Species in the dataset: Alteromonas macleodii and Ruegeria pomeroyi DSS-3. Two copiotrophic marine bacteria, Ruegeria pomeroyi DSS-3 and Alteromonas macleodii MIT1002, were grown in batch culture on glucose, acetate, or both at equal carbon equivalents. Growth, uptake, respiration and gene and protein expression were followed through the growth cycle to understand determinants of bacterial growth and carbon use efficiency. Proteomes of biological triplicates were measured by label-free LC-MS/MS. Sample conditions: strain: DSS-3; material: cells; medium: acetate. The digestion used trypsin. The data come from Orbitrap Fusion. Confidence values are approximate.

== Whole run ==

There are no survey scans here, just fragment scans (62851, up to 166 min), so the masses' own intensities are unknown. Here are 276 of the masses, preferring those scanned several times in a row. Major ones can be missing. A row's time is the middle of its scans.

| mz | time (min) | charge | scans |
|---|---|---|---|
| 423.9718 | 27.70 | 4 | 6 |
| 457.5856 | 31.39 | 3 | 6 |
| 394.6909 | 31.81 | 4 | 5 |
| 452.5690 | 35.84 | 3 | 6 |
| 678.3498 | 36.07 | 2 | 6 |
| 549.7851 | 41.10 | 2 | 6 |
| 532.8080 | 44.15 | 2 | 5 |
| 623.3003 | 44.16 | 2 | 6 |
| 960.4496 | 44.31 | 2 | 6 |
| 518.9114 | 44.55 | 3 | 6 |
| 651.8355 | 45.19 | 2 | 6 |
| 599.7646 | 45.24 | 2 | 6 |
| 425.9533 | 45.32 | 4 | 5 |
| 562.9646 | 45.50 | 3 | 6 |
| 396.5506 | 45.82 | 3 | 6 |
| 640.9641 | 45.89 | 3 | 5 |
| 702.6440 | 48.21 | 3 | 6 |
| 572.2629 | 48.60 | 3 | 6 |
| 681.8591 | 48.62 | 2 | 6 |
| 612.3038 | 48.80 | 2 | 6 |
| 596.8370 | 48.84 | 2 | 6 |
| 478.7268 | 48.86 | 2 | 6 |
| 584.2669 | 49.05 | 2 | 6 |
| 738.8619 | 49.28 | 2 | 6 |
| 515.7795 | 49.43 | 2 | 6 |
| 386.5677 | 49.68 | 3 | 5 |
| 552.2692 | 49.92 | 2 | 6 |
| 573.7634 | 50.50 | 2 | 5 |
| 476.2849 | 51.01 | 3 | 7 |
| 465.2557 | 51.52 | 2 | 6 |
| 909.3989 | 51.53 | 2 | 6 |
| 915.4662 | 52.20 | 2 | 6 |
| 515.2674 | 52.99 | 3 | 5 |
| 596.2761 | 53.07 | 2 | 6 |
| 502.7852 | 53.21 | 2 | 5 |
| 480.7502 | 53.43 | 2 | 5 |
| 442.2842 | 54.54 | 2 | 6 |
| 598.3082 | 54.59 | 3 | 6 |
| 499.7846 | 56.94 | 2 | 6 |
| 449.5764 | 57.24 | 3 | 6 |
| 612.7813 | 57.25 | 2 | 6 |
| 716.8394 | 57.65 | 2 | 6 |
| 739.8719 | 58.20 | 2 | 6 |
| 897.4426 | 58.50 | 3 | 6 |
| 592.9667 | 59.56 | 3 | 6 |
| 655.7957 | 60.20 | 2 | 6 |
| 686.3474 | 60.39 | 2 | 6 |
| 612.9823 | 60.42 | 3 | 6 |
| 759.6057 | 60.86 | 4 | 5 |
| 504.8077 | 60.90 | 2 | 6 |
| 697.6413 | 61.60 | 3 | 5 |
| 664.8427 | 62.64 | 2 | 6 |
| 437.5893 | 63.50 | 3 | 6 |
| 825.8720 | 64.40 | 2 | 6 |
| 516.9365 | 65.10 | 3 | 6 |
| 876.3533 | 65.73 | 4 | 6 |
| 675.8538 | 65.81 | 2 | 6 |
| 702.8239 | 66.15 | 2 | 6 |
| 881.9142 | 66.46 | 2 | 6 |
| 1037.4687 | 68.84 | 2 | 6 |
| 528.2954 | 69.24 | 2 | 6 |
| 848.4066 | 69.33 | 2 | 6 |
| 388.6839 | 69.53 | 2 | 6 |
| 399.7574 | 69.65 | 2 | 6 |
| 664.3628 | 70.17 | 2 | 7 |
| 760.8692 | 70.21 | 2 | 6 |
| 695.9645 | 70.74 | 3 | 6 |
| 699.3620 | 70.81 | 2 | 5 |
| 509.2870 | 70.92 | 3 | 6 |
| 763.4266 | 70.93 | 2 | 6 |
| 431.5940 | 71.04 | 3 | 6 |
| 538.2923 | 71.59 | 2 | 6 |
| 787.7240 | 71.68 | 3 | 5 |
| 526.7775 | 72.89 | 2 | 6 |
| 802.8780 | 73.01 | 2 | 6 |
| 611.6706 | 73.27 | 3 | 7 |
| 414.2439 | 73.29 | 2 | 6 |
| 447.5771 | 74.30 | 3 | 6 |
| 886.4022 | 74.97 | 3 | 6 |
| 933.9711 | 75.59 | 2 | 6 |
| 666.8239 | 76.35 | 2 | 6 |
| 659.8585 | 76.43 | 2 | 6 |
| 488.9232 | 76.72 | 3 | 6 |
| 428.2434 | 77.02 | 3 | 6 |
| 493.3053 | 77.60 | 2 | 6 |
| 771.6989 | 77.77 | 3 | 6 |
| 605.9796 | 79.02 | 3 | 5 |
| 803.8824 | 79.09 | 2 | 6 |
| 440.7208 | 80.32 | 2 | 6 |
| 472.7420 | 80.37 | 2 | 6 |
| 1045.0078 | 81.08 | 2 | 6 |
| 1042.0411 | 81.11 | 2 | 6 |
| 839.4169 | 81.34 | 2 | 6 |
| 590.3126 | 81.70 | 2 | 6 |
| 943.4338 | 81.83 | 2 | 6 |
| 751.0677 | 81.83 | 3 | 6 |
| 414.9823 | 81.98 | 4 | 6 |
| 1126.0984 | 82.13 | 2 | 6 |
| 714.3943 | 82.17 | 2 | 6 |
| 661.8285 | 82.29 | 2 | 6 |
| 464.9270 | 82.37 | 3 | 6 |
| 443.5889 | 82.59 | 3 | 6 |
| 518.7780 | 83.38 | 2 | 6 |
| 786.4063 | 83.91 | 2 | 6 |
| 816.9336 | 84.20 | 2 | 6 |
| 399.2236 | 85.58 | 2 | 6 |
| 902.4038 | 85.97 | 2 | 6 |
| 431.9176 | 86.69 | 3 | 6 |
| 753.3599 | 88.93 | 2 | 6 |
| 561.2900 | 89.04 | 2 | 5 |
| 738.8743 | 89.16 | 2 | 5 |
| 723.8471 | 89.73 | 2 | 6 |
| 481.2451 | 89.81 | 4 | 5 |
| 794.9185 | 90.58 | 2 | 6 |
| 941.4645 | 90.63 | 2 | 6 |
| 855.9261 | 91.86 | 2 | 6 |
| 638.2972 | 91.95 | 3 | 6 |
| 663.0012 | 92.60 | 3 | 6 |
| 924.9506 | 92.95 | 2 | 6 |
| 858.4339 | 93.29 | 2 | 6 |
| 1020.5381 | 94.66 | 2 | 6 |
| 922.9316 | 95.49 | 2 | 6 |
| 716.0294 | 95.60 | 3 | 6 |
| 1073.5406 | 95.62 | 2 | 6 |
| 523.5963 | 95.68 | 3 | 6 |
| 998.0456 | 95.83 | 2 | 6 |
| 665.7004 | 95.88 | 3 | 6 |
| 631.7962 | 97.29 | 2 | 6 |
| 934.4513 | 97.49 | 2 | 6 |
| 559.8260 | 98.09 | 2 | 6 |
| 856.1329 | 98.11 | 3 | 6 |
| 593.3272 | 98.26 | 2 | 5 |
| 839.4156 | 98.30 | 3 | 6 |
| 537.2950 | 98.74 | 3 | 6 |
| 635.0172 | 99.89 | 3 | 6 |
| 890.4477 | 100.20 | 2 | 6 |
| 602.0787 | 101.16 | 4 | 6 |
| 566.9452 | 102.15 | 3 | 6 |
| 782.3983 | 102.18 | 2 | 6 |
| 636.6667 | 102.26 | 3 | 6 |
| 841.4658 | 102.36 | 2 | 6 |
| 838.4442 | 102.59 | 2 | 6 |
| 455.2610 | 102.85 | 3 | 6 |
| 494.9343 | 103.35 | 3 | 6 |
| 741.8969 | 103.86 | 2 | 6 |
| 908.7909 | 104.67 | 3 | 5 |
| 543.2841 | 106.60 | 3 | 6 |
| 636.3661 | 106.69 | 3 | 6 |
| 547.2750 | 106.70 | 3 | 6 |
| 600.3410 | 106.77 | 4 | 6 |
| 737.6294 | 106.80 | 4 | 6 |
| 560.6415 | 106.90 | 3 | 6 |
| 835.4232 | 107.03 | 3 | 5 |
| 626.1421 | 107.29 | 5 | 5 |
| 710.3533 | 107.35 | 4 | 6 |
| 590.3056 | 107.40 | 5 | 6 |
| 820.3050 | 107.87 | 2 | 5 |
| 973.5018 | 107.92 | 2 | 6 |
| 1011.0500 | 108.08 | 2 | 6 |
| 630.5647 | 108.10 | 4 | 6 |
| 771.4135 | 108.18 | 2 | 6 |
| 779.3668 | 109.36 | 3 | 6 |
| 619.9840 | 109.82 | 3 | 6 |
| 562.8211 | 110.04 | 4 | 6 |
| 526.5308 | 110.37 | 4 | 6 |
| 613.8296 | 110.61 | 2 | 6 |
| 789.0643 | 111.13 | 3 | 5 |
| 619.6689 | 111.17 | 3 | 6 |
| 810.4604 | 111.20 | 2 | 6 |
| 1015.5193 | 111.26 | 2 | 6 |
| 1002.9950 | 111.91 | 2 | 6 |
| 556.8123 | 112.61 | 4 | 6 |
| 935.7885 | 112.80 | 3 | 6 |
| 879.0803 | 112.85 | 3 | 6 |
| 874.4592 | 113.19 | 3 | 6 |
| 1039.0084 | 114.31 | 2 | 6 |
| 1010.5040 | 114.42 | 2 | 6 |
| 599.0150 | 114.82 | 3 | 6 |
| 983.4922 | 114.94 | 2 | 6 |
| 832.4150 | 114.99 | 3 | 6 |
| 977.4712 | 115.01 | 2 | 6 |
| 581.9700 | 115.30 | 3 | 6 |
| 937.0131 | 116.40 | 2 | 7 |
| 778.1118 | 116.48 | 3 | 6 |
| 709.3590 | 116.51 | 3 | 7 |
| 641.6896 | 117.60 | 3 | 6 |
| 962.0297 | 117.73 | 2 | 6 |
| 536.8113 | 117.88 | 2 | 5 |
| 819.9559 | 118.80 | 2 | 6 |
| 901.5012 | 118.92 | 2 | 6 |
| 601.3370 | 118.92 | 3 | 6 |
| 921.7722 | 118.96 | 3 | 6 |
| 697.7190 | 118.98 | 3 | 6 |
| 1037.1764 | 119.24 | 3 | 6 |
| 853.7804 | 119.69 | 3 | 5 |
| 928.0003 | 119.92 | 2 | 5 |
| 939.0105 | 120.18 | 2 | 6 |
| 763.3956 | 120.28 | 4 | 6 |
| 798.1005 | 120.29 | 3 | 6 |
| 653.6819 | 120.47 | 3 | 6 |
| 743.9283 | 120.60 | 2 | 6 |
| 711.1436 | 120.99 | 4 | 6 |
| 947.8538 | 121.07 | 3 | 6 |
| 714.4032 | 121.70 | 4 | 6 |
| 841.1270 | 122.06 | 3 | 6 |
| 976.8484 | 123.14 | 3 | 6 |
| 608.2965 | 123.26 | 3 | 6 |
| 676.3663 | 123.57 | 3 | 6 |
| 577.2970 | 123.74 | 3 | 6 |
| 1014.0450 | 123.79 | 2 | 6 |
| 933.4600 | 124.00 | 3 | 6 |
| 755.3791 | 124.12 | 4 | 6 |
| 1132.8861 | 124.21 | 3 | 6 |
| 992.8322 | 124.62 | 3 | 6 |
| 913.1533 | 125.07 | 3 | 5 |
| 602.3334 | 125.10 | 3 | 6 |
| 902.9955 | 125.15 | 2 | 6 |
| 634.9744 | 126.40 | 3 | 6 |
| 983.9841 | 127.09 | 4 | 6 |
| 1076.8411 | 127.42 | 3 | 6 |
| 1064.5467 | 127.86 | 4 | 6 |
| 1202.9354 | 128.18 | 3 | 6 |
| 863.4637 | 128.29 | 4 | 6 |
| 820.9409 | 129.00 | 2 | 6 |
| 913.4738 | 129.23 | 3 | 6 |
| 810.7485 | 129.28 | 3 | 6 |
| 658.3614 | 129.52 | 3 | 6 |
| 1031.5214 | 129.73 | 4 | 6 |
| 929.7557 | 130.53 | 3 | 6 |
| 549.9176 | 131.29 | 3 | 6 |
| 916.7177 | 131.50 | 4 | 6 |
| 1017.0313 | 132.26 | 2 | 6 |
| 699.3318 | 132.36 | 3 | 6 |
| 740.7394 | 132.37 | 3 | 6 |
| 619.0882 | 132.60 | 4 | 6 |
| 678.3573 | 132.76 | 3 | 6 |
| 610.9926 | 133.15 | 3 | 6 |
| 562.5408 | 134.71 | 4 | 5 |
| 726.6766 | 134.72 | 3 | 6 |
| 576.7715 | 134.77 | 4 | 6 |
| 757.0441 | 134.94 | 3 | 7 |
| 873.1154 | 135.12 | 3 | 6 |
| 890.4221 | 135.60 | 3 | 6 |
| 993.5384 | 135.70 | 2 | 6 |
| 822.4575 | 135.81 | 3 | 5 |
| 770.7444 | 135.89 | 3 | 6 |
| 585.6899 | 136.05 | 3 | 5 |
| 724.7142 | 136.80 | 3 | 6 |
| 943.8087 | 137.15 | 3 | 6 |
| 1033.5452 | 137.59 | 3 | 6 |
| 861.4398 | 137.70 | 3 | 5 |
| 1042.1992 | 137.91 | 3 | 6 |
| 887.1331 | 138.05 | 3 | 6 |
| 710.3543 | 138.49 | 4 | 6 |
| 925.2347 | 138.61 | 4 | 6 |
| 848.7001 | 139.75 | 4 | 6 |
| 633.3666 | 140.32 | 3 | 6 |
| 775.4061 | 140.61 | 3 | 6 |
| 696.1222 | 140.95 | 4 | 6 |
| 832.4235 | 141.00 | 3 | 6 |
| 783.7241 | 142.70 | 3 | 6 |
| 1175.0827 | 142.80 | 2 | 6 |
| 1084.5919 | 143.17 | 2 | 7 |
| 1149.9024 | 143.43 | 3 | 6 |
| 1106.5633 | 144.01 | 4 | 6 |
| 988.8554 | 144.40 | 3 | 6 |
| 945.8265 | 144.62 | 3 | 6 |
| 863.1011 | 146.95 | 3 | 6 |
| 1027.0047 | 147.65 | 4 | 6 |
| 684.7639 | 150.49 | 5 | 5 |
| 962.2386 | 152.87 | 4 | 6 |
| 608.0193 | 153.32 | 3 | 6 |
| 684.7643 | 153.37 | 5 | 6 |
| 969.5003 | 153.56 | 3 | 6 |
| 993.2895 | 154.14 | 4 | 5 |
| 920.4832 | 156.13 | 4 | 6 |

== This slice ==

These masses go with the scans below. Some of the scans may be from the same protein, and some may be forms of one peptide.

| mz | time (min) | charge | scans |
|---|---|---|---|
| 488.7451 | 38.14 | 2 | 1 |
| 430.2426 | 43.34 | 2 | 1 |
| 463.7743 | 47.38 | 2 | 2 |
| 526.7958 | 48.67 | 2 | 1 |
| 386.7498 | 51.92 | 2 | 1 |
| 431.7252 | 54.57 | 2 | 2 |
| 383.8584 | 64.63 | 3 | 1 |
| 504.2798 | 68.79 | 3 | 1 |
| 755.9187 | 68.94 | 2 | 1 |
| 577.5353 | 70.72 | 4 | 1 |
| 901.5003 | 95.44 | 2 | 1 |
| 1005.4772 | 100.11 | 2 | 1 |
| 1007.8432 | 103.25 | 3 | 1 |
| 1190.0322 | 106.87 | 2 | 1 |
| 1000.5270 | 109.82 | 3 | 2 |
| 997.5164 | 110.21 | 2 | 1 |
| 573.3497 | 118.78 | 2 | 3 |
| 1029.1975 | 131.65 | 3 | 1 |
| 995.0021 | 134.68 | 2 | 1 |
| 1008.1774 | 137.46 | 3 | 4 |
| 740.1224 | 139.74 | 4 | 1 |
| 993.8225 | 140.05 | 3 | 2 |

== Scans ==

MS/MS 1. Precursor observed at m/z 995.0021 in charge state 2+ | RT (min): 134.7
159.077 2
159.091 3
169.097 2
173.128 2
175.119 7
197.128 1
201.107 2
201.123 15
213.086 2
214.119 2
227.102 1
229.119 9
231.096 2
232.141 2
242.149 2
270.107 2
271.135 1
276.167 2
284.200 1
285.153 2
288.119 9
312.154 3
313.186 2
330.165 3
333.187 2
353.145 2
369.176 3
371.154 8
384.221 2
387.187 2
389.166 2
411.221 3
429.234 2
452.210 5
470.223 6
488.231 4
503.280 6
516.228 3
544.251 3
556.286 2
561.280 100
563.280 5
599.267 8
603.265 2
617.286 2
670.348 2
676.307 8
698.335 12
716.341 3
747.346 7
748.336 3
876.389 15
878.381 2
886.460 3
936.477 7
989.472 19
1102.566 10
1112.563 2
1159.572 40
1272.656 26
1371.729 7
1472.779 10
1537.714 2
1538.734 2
Proposed sequence: none found
Several fragments fit a peptide of similar m/z: DITGETVLGLIEADPMTGR [z=2] - y1 (175.12) | b2 (229.12) | y2 (232.14) | b3 (330.17) | y3 (333.19) | b4 (387.19) | b5 (516.23) | y5 (561.28) | y6 (676.31) | b7 (716.34) | y7 (747.35) | y8 (876.39) | y9 (989.47) | y11 (1159.57) | y12 (1272.66) | y13 (1371.73) | y14 (1472.78)

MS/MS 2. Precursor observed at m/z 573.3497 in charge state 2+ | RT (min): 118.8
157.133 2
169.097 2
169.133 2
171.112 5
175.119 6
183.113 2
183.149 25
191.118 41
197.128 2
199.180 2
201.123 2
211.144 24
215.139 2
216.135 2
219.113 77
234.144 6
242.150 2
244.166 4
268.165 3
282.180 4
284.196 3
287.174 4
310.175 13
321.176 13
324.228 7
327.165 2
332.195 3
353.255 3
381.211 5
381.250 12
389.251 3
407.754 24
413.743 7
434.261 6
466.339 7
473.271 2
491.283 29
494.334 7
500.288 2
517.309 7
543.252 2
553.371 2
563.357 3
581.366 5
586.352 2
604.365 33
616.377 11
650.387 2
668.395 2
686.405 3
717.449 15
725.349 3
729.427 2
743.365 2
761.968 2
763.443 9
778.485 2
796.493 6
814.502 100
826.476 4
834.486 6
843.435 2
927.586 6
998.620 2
Proposed sequence: FAIPLIGLSSK, probability 0.99
From: Arabinose 5-phosphate isomerase (kdsD, Q5LWM9)
Matched peaks: y2 (234.14) | y3 (321.18) | y4 (434.26) | y5 (491.28) | y6 (604.37) | y7 (717.45) | y8 (814.50) | y8^2+ (407.75) | y9 (927.59) | y10 (998.62) | b2 (219.11) | b3 (332.20) | y2-H2O (216.14) | y5-H2O (473.27) | y6-H2O (586.35) | y8-H2O (796.49) | a2 (191.12) | int(IG) (171.11) | int(LS-H2O) (183.11) | int(IP-CO) (183.15) | int(LS) (201.12) | int(IP) (211.14) | int(AIP) (282.18) | int(LIG) (284.20) | int(IPL) (324.23) | int(PLIG) (381.25) | int(PLIGL) (494.33) | int(PLIGLS) (581.37)

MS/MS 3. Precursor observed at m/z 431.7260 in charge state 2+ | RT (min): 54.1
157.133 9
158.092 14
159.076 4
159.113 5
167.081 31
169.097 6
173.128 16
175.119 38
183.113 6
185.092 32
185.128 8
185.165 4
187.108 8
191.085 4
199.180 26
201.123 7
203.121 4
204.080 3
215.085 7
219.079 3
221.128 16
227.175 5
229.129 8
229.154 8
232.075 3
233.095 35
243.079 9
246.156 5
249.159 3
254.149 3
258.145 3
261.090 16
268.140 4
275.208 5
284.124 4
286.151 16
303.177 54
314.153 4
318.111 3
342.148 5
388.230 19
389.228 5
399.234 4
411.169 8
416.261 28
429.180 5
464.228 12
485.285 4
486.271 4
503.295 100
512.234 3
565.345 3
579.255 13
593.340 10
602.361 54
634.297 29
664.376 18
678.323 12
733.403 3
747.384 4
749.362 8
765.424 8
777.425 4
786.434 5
Proposed sequence: EMVSIGAR, probability 0.99
From: UDP-3-O-acylglucosamine N-acyltransferase (lpxD, Q5LS40)
Matched peaks: y1 (175.12) | y2 (246.16) | y3 (303.18) | y4 (416.26) | y5 (503.30) | y6 (602.36) | y7 (733.40) | b2 (261.09) | y1-NH3 (158.09) | y2-NH3 (229.13) | y3-NH3 (286.15) | y4-NH3 (399.23) | y5-H2O (485.29) | y5-NH3 (486.27) | b2-H2O (243.08) | b3-H2O (342.15) | b4-H2O (429.18) | a2 (233.10) | int(VS-CO) (159.11) | int(VS-H2O) (169.10) | int(SI-CO) (173.13) | int(SI-H2O) (183.11) | int(VS) (187.11) | int(SI) (201.12) | int(SIG) (258.15)

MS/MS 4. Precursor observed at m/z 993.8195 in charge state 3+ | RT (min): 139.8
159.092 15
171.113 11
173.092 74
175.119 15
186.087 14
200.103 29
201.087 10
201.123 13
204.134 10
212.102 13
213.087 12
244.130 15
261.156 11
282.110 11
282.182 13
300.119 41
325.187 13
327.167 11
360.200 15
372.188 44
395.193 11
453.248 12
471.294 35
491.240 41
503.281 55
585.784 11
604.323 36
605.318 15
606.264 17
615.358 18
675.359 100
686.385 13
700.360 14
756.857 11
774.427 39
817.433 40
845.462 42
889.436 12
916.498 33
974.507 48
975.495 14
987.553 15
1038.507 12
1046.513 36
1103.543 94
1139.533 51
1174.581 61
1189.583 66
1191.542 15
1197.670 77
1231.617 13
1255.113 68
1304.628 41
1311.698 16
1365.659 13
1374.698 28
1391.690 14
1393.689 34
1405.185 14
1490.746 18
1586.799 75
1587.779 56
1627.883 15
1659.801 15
Proposed sequence: none found

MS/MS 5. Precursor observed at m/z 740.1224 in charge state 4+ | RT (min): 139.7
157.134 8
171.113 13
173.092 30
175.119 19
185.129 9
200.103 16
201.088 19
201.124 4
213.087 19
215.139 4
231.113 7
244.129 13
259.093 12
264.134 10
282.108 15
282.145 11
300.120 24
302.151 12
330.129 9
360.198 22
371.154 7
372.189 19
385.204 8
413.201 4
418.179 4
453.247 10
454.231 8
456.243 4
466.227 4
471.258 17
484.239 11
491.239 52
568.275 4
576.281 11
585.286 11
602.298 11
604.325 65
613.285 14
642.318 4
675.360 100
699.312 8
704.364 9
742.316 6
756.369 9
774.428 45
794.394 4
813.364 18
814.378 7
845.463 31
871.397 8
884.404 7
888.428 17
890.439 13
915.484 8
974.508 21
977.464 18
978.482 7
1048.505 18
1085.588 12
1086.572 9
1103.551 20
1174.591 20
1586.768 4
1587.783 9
Proposed sequence: TAAQVMTANPTTIAPDSLAEEAVAIMNAR, probability 0.99
From: Arabinose 5-phosphate isomerase (kdsD, Q5LWM9)
Matched peaks: y1 (175.12) | y3 (360.20) | y4 (491.24) | y5 (604.33) | y6 (675.36) | y7 (774.43) | y8 (845.46) | y9 (974.51) | y10 (1103.55) | y11 (1174.59) | y15 (1586.77) | b2 (173.09) | b3 (244.13) | b4 (372.19) | b5 (471.26) | b6 (602.30) | b9 (888.43) | y19-NH3^2+ (978.48) | b5-H2O (453.25) | b5-NH3 (454.23) | b8-H2O (756.37) | b9-NH3 (871.40) | int(IA-CO) (157.13) | int(AV) (171.11) | int(IA) (185.13) | int(AQ) (200.10) | int(AE) (201.09) | int(SL) (201.12) | int(PD) (213.09) | int(TI) (215.14) | int(EE) (259.09) | int(PDS-H2O) (282.11) | int(PDS) (300.12) | int(AEE) (330.13) | int(APDS) (371.15) | int(PDSL) (413.20) | int(MTAN) (418.18) | int(PDSLA) (484.24) | int(PDSLAE) (613.29)

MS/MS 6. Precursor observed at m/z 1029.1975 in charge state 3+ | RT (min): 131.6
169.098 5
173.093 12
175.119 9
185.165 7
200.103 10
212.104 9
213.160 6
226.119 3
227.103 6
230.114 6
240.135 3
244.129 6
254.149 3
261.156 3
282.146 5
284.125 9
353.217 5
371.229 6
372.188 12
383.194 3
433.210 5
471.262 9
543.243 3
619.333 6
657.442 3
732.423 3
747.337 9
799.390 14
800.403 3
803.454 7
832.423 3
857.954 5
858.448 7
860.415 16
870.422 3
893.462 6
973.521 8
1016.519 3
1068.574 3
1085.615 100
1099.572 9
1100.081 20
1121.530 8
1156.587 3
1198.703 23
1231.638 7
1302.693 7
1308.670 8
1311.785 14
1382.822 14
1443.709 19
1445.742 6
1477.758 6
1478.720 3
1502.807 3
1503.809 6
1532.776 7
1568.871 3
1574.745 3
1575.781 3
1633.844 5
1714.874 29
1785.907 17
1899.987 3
Against scan 5, this peptide measures about 128.11 Da heavier. Recurring here: that scan's b2, b3, b4 and b5. Moved by the same mass: scan 5's y5 to 732.42 (y6 here), y6 to 803.45 (y7 here), y10 to 1231.64 (y11 here), y11 to 1302.69 (y12 here), y15 to 1714.87 (y16 here).
Proposed sequence: TAAQVMTANPTTIAPDSLAEEAVAIMNARK, probability 0.90
From: Arabinose 5-phosphate isomerase (kdsD, Q5LWM9)
Matched peaks: y5 (619.33) | y6 (732.42) | y7 (803.45) | y11 (1231.64) | y12 (1302.69) | y14 (1502.81) | y16 (1714.87) | y16^2+ (857.95) | y17 (1785.91) | y17^2+ (893.46) | y21^2+ (1099.57) | y22^2+ (1156.59) | b2 (173.09) | b3 (244.13) | b4 (372.19) | b5 (471.26) | y15-H2O^2+ (800.40) | b3-H2O (226.12) | b9-H2O (870.42) | int(APD) (284.13) | y16^2+ isotope (858.45) | y21^2+ isotope (1100.08)

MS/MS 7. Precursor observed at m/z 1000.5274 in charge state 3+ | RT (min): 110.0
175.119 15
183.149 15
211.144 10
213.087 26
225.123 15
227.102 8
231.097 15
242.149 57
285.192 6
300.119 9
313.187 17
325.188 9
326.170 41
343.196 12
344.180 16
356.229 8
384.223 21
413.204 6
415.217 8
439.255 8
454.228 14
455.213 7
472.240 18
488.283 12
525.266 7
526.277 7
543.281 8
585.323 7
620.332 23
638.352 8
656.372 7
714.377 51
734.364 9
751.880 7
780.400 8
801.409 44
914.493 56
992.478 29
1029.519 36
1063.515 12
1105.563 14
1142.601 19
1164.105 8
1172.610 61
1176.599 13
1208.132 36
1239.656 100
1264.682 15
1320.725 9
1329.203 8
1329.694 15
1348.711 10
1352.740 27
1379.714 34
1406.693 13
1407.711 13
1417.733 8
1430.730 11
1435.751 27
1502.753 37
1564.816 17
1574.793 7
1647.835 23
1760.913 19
Proposed sequence: LQTEIAPPRENVSPDLPLDLSPEIAER, probability 0.99
From: Gamma-glutamyl kinase (SPO2035, Q5LRT9)
Matched peaks: y1 (175.12) | y4 (488.28) | y6 (714.38) | y7 (801.41) | y8 (914.49) | y9 (1029.52) | y10 (1142.60) | y11 (1239.66) | y11^2+ (620.33) | y12 (1352.74) | y14 (1564.82) | y21^2+ (1172.61) | y22^2+ (1208.13) | y25^2+ (1379.71) | b2 (242.15) | b3 (343.20) | b4 (472.24) | b5 (585.32) | b12 (1348.71) | b13 (1435.75) | b15 (1647.84) | b16 (1760.91) | y21-NH3^2+ (1164.11) | b2-NH3 (225.12) | b3-H2O (325.19) | b3-NH3 (326.17) | b4-H2O (454.23) | b4-NH3 (455.21) | b6-H2O (638.35) | b13-H2O (1417.73) | a12 (1320.73) | int(LP-CO) (183.15) | int(LP) (211.14) | int(PD) (213.09) | int(PE) (227.10) | int(TE) (231.10) | int(SPD) (300.12) | int(TEI) (344.18) | int(SPDL) (413.20) | int(TEIA) (415.22) | int(DLPL) (439.26)

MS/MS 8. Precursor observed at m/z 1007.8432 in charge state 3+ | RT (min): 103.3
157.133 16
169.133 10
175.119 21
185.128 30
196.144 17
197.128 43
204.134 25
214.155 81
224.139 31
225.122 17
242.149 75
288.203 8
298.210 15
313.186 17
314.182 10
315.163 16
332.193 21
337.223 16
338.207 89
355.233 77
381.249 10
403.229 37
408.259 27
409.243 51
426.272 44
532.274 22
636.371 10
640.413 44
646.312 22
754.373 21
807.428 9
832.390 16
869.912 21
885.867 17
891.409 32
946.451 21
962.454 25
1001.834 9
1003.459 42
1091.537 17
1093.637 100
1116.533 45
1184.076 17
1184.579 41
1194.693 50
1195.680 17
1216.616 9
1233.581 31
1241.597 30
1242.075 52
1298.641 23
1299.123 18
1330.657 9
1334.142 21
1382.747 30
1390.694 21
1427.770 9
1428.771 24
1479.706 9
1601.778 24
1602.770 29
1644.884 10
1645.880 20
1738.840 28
Proposed sequence: QLLAIDGQGTTAIHSGQNVLGNWNEAQGK with an M+1 precursor, probability 0.70 / QLLAIDGQ[Deamidated]GTTAIHSGQNVLGNWNEAQGK, probability 0.25
A deamidated peptide is hard to tell from a heavier isotope of the unmodified one.
From: Major pilin protein fimA (SPO3679, Q5LM84)
Matched peaks under the best match: y2 (204.13) | y3 (332.19) | y4 (403.23) | y5 (532.27) | y6 (646.31) | y7 (832.39) | y8 (946.45) | y9 (1003.46) | y10 (1116.53) | y15 (1601.78) | y16 (1738.84) | y16^2+ (869.91) | y21^2+ (1091.54) | y23^2+ (1184.08) | y24^2+ (1241.60) | b2 (242.15) | b3 (355.23) | b4 (426.27) | y3-H2O (314.18) | y3-NH3 (315.16) | b2-H2O (224.14) | b2-NH3 (225.12) | b3-H2O (337.22) | b3-NH3 (338.21) | b4-H2O (408.26) | b4-NH3 (409.24) | b6-H2O (636.37) | a2 (214.16) | prec-NH3^3+ (1001.83) | int(LA-CO) (157.13) | int(LA) (185.13) | int(LLA) (298.21) | y23^2+ isotope (1184.58) | y15 isotope (1602.77)

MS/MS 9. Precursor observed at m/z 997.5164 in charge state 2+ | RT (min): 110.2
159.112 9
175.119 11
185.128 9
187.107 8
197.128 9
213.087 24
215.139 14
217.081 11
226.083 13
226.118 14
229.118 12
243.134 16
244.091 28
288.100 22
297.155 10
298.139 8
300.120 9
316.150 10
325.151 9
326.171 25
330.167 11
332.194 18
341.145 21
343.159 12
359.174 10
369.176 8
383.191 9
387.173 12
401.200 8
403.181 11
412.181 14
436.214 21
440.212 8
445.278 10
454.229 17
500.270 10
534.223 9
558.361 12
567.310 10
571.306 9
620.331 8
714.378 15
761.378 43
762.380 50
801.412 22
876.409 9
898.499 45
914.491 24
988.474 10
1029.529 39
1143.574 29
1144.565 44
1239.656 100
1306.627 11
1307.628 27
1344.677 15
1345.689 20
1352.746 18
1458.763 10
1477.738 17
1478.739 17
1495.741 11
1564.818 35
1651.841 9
Relative to scan 7, this peptide measures about 1005.54 Da lighter. The peaks in common include that scan's y6, y7, y8, y9, y11, y11^2+, y12 and y14. Shifted by that mass: that scan's b12 to 343.16 (b3 here).
Proposed sequence: ENVSPDLPLDLSPEIAER, probability 0.90
From: Gamma-glutamyl kinase (SPO2035, Q5LRT9)
Matched peaks: y1 (175.12) | y6 (714.38) | y7 (801.41) | y8 (914.49) | y9 (1029.53) | y11 (1239.66) | y11^2+ (620.33) | y12 (1352.75) | y14 (1564.82) | y15 (1651.84) | b2 (244.09) | b3 (343.16) | b2-H2O (226.08) | b3-H2O (325.15) | b4-H2O (412.18) | int(DLS-H2O) (298.14) | int(SPD) (300.12) | int(DLS) (316.15) | int(PDL) (326.17)

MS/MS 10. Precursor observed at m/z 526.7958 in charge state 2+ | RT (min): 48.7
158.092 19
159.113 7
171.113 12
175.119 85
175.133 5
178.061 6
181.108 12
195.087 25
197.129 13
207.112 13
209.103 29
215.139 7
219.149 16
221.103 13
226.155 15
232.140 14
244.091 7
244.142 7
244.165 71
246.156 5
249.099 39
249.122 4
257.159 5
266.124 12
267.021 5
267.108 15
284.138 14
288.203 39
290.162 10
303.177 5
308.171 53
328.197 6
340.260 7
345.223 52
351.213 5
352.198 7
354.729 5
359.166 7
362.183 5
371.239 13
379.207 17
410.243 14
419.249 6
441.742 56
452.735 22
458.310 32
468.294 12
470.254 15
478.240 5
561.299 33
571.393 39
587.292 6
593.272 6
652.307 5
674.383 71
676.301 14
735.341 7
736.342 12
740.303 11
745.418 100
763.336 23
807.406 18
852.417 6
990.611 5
Proposed sequence: LGHALTDAVR, probability 0.99
From: Tautomerase, putative (SPO1474, Q5LTE0)
Matched peaks: y1 (175.12) | y3 (345.22) | y5 (561.30) | y6 (674.38) | y7 (745.42) | y8^2+ (441.74) | y9^2+ (470.25) | b2 (171.11) | b3 (308.17) | b4 (379.21) | y1-NH3 (158.09) | y2-NH3 (257.16) | y3-NH3 (328.20) | b3-H2O (290.16) | a4 (351.21) | int(HA-CO) (181.11) | int(GH) (195.09) | int(LT-H2O) (197.13) | int(HA) (209.10) | int(LT) (215.14) | int(GHA) (266.12)

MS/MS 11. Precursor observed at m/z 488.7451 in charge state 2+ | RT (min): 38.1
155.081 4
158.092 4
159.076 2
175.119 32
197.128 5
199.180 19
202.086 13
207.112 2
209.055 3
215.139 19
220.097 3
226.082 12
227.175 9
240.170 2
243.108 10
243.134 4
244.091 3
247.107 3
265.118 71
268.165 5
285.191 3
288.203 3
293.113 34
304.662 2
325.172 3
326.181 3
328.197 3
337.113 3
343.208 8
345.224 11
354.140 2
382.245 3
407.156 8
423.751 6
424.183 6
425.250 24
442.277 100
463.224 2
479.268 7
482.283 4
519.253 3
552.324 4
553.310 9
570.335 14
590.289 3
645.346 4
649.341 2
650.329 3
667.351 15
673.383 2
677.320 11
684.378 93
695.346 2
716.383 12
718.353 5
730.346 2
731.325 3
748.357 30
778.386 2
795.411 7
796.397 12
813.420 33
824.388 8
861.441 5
Proposed sequence: YENQPGIR, probability 0.99
From: Gamma-glutamyl kinase (SPO2035, Q5LRT9)
Matched peaks: y1 (175.12) | y2 (288.20) | y3 (345.22) | y4 (442.28) | y5 (570.34) | y6 (684.38) | y7 (813.42) | b2 (293.11) | b3 (407.16) | y1-NH3 (158.09) | y3-NH3 (328.20) | y4-NH3 (425.25) | y5-NH3 (553.31) | y6-NH3 (667.35) | y7-H2O (795.41) | y7-NH3 (796.40) | a2 (265.12) | int(PG) (155.08) | int(EN-H2O) (226.08) | int(NQ) (243.11) | int(EN) (244.09) | int(PGI) (268.17)

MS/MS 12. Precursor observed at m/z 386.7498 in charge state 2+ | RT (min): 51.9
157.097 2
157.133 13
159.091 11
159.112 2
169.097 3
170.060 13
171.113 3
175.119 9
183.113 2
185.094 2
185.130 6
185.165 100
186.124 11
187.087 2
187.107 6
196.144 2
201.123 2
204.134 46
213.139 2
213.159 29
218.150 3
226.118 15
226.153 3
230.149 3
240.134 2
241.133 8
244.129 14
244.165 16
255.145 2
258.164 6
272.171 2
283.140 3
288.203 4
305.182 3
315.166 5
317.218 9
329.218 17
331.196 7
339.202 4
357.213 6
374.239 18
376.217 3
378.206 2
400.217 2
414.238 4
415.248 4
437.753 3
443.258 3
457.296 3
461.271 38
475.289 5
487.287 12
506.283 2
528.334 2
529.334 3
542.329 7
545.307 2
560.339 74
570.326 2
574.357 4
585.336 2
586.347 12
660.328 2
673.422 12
Proposed sequence: VIVSGIGK, probability 0.99
From: Arabinose 5-phosphate isomerase (kdsD, Q5LWM9)
Matched peaks: y2 (204.13) | y3 (317.22) | y4 (374.24) | y5 (461.27) | y6 (560.34) | y7 (673.42) | b2 (213.16) | y2-H2O (186.12) | y2-NH3 (187.11) | y4-NH3 (357.21) | y5-H2O (443.26) | y6-H2O (542.33) | a2 (185.17) | int(GI) (171.11) | int(VSG-H2O) (226.12) | int(VSG) (244.13) | int(SGIG) (315.17)

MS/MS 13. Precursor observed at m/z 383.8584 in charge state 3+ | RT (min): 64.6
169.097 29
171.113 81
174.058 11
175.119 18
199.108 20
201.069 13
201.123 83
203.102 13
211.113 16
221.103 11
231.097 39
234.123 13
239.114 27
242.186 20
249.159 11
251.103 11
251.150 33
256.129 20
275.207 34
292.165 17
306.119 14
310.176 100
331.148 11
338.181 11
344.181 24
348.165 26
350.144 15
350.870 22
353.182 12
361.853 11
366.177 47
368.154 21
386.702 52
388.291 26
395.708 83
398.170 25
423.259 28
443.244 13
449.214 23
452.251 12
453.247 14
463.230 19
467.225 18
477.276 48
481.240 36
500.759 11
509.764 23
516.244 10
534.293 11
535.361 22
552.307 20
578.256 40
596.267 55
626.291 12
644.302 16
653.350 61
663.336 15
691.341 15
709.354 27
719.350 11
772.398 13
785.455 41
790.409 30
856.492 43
Proposed sequence: MDLHTEIYK, probability 0.99
From: UDP-3-O-acylglucosamine N-acyltransferase (lpxD, Q5LS40)
Matched peaks: y2 (310.18) | y3 (423.26) | y4 (552.31) | y5 (653.35) | y6 (790.41) | y6^2+ (395.71) | y7^2+ (452.25) | y8^2+ (509.76) | y2-H2O (292.17) | y4-H2O (534.29) | y6-H2O (772.40) | y6-H2O^2+ (386.70) | y7-H2O^2+ (443.24) | y8-H2O^2+ (500.76) | int(TEI) (344.18) | int(HTE-H2O) (350.14) | int(DLH) (366.18) | int(HTE) (368.15) | int(DLHT) (467.23) | int(LHTE) (481.24)
Probably co-isolated: TPPASYFLKK [z=3] - b2 (199.11) | y2 (275.21) | y3 (388.29) | y4 (535.36) | y6 (785.46) | y7 (856.49)

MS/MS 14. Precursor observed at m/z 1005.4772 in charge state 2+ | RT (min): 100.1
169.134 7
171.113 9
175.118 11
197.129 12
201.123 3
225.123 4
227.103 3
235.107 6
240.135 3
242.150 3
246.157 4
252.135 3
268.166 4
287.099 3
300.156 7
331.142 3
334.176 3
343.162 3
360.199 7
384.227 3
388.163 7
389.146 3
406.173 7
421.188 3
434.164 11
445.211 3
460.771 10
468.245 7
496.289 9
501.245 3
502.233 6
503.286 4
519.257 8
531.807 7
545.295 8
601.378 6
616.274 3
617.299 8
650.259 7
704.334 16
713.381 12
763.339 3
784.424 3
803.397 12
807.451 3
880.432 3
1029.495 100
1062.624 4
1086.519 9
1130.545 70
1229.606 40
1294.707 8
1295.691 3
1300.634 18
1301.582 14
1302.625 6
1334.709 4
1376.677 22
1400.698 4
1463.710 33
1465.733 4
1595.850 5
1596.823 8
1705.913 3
Proposed sequence: IGGDGFSFVTPEVSGAENAR, probability 0.99
From: UDP-3-O-acylglucosamine N-acyltransferase (lpxD, Q5LS40)
Matched peaks: y1 (175.12) | y2 (246.16) | y3 (360.20) | y6 (617.30) | y7 (704.33) | y8 (803.40) | y10 (1029.50) | y11 (1130.55) | y12 (1229.61) | y13 (1376.68) | y14 (1463.71) | b2 (171.11) | b4 (343.16) | b9 (880.43) | b7-H2O (616.27) | b8-H2O (763.34) | int(VT) (201.12) | int(PE) (227.10) | int(FS) (235.11) | int(GGDG) (287.10) | int(SFV) (334.18)

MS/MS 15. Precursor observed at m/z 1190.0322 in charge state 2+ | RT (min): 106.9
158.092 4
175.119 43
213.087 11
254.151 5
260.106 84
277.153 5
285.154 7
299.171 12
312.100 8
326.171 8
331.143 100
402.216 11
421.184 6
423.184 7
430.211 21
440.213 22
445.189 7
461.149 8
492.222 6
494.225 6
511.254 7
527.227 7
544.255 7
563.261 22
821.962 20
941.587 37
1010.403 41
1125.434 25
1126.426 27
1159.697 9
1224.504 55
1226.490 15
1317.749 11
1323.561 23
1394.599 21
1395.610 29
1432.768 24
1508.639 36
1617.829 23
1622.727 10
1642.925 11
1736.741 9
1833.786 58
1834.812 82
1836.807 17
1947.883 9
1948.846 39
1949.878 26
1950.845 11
Proposed sequence: no peptide assigned

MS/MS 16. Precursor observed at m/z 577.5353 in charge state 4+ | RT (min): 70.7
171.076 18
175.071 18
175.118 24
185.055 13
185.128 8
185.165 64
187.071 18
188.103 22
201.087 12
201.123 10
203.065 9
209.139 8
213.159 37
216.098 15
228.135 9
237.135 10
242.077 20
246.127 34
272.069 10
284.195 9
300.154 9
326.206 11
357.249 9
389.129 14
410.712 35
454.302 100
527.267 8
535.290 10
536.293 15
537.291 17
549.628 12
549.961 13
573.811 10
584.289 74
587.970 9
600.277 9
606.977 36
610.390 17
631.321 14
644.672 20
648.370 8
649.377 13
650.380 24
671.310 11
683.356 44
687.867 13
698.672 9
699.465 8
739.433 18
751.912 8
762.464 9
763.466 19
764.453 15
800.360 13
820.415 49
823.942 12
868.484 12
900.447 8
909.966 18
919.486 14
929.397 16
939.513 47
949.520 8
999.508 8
Proposed sequence: NTC[Carbamidomethyl]IGDGSKLDNLVHVGHNTR, probability 0.99
From: UDP-3-O-acylglucosamine N-acyltransferase (lpxD, Q5LS40)
Matched peaks: y1 (175.12) | y4 (527.27) | y5 (584.29) | y6 (683.36) | y7 (820.42) | y7^2+ (410.71) | y8 (919.49) | y10^2+ (573.81) | y11^2+ (631.32) | y12^2+ (687.87) | y13^2+ (751.91) | y15^2+ (823.94) | y15^3+ (549.63) | y16^3+ (587.97) | y17^2+ (909.97) | y17^3+ (606.98) | y18^3+ (644.67) | b2 (216.10) | a2 (188.10) | y15^3+ isotope (549.96)
Probably co-isolated: VLAEEGVPPLK [z=2] - b2 (213.16) | b3 (284.20) | y3 (357.25) | y4 (454.30) | y6 (610.39) | y7 (739.43) | y9 (939.51)

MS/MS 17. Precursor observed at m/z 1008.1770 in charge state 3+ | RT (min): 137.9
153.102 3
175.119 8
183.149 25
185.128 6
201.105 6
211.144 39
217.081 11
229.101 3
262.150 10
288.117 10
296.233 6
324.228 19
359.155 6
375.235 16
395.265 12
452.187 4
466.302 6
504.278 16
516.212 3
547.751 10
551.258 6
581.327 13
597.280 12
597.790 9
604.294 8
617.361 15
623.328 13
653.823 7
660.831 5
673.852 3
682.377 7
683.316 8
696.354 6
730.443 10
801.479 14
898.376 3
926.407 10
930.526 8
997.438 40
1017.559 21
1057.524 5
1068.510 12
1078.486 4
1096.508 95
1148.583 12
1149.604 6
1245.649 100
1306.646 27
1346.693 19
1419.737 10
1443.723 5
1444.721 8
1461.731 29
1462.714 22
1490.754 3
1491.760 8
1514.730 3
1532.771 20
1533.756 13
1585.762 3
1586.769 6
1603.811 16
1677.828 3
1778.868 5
Proposed sequence: VSDLMHGGEAVPLIAADTPMSEALLEISR, probability 0.99
From: Arabinose 5-phosphate isomerase (kdsD, Q5LWM9)
Matched peaks: y1 (175.12) | y2 (262.15) | y3 (375.24) | y4 (504.28) | y5 (617.36) | y6 (730.44) | y7 (801.48) | y8 (930.53) | y9 (1017.56) | y10 (1148.58) | y11 (1245.65) | y11^2+ (623.33) | y12 (1346.69) | y12^2+ (673.85) | y13 (1461.73) | y14 (1532.77) | y15 (1603.81) | b6 (683.32) | b9 (926.41) | b10 (997.44) | b11 (1096.51) | b12^2+ (597.28) | b13 (1306.65) | b13^2+ (653.82) | b14 (1419.74) | b15 (1490.75) | y13-H2O (1443.72) | y14-H2O (1514.73) | y15-NH3 (1586.77) | b11-H2O (1078.49) | a11 (1068.51) | int(PL-CO) (183.15) | int(IA) (185.13) | int(PM-CO) (201.11) | int(PL) (211.14) | int(DT) (217.08) | int(PM) (229.10) | int(ADT) (288.12) | int(PLI) (324.23) | int(AADT) (359.16) | int(PLIA) (395.27) | int(PLIAA) (466.30) | int(PMSEA) (516.21) | int(PLIAAD) (581.33) | y13-H2O isotope (1444.72)

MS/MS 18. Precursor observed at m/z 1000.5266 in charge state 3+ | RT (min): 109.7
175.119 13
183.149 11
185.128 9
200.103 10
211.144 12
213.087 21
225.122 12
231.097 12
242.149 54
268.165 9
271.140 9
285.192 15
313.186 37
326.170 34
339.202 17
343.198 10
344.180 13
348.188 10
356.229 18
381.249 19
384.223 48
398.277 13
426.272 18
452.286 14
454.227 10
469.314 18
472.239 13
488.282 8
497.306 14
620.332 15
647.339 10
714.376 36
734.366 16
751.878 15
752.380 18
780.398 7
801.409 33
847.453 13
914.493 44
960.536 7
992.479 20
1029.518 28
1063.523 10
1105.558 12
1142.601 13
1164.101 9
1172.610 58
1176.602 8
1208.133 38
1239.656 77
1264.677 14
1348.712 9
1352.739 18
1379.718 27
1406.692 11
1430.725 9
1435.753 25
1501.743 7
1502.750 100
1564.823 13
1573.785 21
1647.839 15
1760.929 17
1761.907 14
The same precursor as scan 7 and at about the same time. Recurring here: that scan's y10, y11, y11^2+, y12, y14, y21^2+, y22^2+ and y25^2+.
Proposed sequence: LQTEIAPPRENVSPDLPLDLSPEIAER, probability 0.99
From: Gamma-glutamyl kinase (SPO2035, Q5LRT9)
Matched peaks: y1 (175.12) | y4 (488.28) | y6 (714.38) | y7 (801.41) | y8 (914.49) | y9 (1029.52) | y10 (1142.60) | y11 (1239.66) | y11^2+ (620.33) | y12 (1352.74) | y14 (1564.82) | y21^2+ (1172.61) | y22^2+ (1208.13) | y23^2+ (1264.68) | y25^2+ (1379.72) | b2 (242.15) | b3 (343.20) | b4 (472.24) | b12 (1348.71) | b13 (1435.75) | b15 (1647.84) | b16 (1760.93) | y21-NH3^2+ (1164.10) | b2-NH3 (225.12) | b3-NH3 (326.17) | b4-H2O (454.23) | int(LP-CO) (183.15) | int(IA) (185.13) | int(LP) (211.14) | int(PD) (213.09) | int(TE) (231.10) | int(TEI) (344.18)

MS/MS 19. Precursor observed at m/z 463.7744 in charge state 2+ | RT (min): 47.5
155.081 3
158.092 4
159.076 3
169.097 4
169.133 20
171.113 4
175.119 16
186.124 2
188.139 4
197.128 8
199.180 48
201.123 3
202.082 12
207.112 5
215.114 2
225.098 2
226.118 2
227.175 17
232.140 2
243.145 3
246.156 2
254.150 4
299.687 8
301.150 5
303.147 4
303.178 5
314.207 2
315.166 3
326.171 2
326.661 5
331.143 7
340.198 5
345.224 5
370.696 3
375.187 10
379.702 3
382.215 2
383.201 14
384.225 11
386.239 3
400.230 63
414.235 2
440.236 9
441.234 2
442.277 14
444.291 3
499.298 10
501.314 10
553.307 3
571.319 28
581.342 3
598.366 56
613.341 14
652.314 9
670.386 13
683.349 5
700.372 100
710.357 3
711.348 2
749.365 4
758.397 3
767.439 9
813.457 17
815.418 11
Proposed sequence: ILSNVPAGR, probability 0.99
From: UDP-3-O-acylglucosamine N-acyltransferase (lpxD, Q5LS40)
Matched peaks: y1 (175.12) | y2 (232.14) | y3 (303.18) | y4 (400.23) | y5 (499.30) | y6 (613.34) | y7 (700.37) | y8 (813.46) | b2 (227.18) | b3 (314.21) | y1-NH3 (158.09) | y2-NH3 (215.11) | y4-NH3 (383.20) | y7-NH3 (683.35) | a2 (199.18) | int(PA) (169.10) | int(VP-CO) (169.13) | int(VP) (197.13) | int(LS) (201.12) | int(SN) (202.08) | int(PAG) (226.12) | int(SNV) (301.15) | int(LSN) (315.17) | int(LSNV) (414.24)
Probably co-isolated: LGC[Carbamidomethyl]PGVVAR [z=2] - b2 (171.11) | y2 (246.16) | b3 (331.14) | y3 (345.22) | y4 (444.29) | y5 (501.31) | y6 (598.37) | y7 (758.40) | y8 (815.42)

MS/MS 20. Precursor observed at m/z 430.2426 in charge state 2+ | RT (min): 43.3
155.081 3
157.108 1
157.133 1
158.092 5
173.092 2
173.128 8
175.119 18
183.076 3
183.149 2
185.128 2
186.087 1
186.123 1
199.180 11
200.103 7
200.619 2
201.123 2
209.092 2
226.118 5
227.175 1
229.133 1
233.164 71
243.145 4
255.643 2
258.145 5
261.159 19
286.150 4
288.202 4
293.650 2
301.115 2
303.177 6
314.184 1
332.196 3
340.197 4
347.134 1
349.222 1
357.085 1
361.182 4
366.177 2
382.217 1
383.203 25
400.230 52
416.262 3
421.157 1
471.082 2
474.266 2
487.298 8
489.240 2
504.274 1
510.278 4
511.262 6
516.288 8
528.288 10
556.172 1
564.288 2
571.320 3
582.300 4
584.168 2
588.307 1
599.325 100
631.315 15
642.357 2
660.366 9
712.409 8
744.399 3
Proposed sequence: FIAQPGAR, probability 0.99
From: UDP-3-O-acylglucosamine N-acyltransferase (lpxD, Q5LS40)
Matched peaks: y1 (175.12) | y3 (303.18) | y4 (400.23) | y4^2+ (200.62) | y5 (528.29) | y6 (599.33) | y7 (712.41) | b2 (261.16) | b3 (332.20) | y1-H2O (157.11) | y1-NH3 (158.09) | y3-NH3 (286.15) | y4-H2O (382.22) | y4-NH3 (383.20) | y5-NH3 (511.26) | y6-NH3 (582.30) | b3-H2O (314.18) | a2 (233.16) | int(PG) (155.08) | int(IA-CO) (157.13) | int(IA) (185.13) | int(AQ) (200.10) | int(QP) (226.12)

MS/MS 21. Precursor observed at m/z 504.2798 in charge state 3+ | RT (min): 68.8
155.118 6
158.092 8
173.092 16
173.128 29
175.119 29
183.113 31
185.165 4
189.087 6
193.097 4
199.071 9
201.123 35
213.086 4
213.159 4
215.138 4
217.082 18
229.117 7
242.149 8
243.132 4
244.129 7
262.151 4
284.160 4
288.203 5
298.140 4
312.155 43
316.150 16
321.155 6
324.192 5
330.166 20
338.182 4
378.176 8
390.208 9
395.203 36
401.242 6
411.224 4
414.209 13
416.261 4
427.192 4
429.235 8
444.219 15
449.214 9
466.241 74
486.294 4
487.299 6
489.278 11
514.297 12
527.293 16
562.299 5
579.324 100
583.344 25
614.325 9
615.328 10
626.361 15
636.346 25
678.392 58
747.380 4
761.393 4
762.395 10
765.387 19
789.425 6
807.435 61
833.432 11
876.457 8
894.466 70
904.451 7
Proposed sequence: ARADIVVSDPPELK with an M+1 precursor, probability 0.60
From: Gamma-glutamyl kinase (SPO2035, Q5LRT9), if the peptide is right
Matched peaks: y4 (486.29) | y5 (583.34) | b4 (414.21) | b5 (527.29) | b6 (626.36)

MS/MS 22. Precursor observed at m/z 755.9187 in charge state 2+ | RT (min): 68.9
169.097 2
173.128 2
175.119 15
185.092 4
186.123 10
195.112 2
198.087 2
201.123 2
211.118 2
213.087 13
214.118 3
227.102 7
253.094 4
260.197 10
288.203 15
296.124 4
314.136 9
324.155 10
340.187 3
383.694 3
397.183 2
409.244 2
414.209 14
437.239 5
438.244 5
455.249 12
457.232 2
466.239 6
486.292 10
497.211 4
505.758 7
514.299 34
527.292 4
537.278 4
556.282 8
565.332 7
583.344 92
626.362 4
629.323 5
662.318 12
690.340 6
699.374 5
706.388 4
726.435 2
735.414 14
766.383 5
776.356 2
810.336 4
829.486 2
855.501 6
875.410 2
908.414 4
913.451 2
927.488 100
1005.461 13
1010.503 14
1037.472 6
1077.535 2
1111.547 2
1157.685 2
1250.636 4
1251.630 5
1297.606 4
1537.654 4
Proposed sequence: ARADIVVSDPPELK with an M+1 precursor, probability 0.90
From: Gamma-glutamyl kinase (SPO2035, Q5LRT9)
Matched peaks: y2 (260.20) | y4 (486.29) | y5 (583.34) | b4 (414.21) | b5 (527.29) | b6 (626.36) | b9 (927.49) | b12 (1250.64) | y5-H2O (565.33) | b2-NH3 (211.12) | b4-NH3 (397.18) | int(DP-CO) (185.09) | int(PP) (195.11) | int(DP) (213.09) | int(PE) (227.10) | int(PPE) (324.16) | int(PEL) (340.19) | int(PPEL) (437.24) | b12 isotope (1251.63)

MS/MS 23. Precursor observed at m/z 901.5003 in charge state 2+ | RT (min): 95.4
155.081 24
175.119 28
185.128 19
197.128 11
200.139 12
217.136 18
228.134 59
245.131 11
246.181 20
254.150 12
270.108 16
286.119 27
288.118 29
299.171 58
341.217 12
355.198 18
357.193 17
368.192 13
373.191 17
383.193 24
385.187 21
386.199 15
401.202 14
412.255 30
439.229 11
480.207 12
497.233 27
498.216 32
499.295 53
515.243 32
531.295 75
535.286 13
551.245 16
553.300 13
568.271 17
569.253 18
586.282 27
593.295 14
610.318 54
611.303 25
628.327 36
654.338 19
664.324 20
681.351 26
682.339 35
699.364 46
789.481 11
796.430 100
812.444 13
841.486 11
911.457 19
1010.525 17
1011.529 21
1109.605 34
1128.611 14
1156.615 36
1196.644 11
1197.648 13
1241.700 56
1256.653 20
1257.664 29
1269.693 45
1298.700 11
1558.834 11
Proposed sequence: KITSLFVVDPAEPGVAR with an M+3 precursor, probability 0.85
From: Arabinose 5-phosphate isomerase (kdsD, Q5LWM9)
Matched peaks: y1 (175.12) | y5 (499.30) | y8 (796.43) | y9 (911.46) | y10 (1010.53) | y11 (1109.61) | y12 (1256.65) | b7 (789.48) | y6-NH3 (611.30) | y7-NH3 (682.34) | b4-H2O (412.26) | int(GVA) (228.13) | int(PGV) (254.15) | int(VDPA) (383.19) | y10 isotope (1011.53) | y12 isotope (1257.66)

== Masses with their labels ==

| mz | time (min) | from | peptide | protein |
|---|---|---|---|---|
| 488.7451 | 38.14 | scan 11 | YENQPGIR | Gamma-glutamyl kinase (Q5LRT9) |
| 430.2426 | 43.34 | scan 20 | FIAQPGAR | lpxD |
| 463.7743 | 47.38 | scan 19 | ILSNVPAGR | lpxD |
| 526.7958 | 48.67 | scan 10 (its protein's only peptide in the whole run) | LGHALTDAVR | Tautomerase, putative (Q5LTE0) (rests on one peptide) |
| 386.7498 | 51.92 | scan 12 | VIVSGIGK | kdsD |
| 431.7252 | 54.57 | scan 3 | EMVSIGAR | lpxD |
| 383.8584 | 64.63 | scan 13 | MDLHTEIYK | lpxD |
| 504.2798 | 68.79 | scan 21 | ARADIVVSDPPELK with an M+1 precursor (uncertain) | Gamma-glutamyl kinase (Q5LRT9), if the peptide is right |
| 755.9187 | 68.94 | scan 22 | ARADIVVSDPPELK with an M+1 precursor | Gamma-glutamyl kinase (Q5LRT9) |
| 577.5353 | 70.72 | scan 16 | NTC[Carbamidomethyl]IGDGSKLDNLVHVGHNTR | lpxD |
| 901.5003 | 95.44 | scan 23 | KITSLFVVDPAEPGVAR with an M+3 precursor | kdsD |
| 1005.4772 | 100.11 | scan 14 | IGGDGFSFVTPEVSGAENAR | lpxD |
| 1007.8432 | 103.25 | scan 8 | QLLAIDGQGTTAIHSGQNVLGNWNEAQGK with an M+1 precursor (uncertain) | Major pilin protein fimA (Q5LM84) |
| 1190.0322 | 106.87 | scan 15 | no label | - |
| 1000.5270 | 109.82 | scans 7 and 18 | LQTEIAPPRENVSPDLPLDLSPEIAER | Gamma-glutamyl kinase (Q5LRT9) |
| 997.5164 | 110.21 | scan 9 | ENVSPDLPLDLSPEIAER | Gamma-glutamyl kinase (Q5LRT9) |
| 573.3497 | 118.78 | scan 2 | FAIPLIGLSSK | kdsD |
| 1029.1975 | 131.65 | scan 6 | TAAQVMTANPTTIAPDSLAEEAVAIMNARK | kdsD |
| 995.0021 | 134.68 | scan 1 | no label | - |
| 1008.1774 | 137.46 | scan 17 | VSDLMHGGEAVPLIAADTPMSEALLEISR | kdsD |
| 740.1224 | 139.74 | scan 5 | TAAQVMTANPTTIAPDSLAEEAVAIMNAR | kdsD |
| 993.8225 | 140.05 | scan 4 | no label | - |

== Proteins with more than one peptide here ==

- Scans 2, 5, 6, 12, 17 and 23: 6 peptides of Arabinose 5-phosphate isomerase (kdsD, Q5LWM9). These scans cover residues 47-54, 117-127, 200-228 and 263-308 of its 322 residues.
- Scans 3, 13, 14, 16, 19 and 20: 6 peptides of UDP-3-O-acylglucosamine N-acyltransferase (lpxD, Q5LS40). These scans cover residues 157-164, 171-198, 242-262, 311-319 and 329-337 of its 363 residues.
- Scans 7, 9, 11, 18 and 22: 4 peptides of Gamma-glutamyl kinase (SPO2035, Q5LRT9). These scans cover residues 28-41, 141-148 and 155-181 of its 197 residues. Scan 21 may belong here too.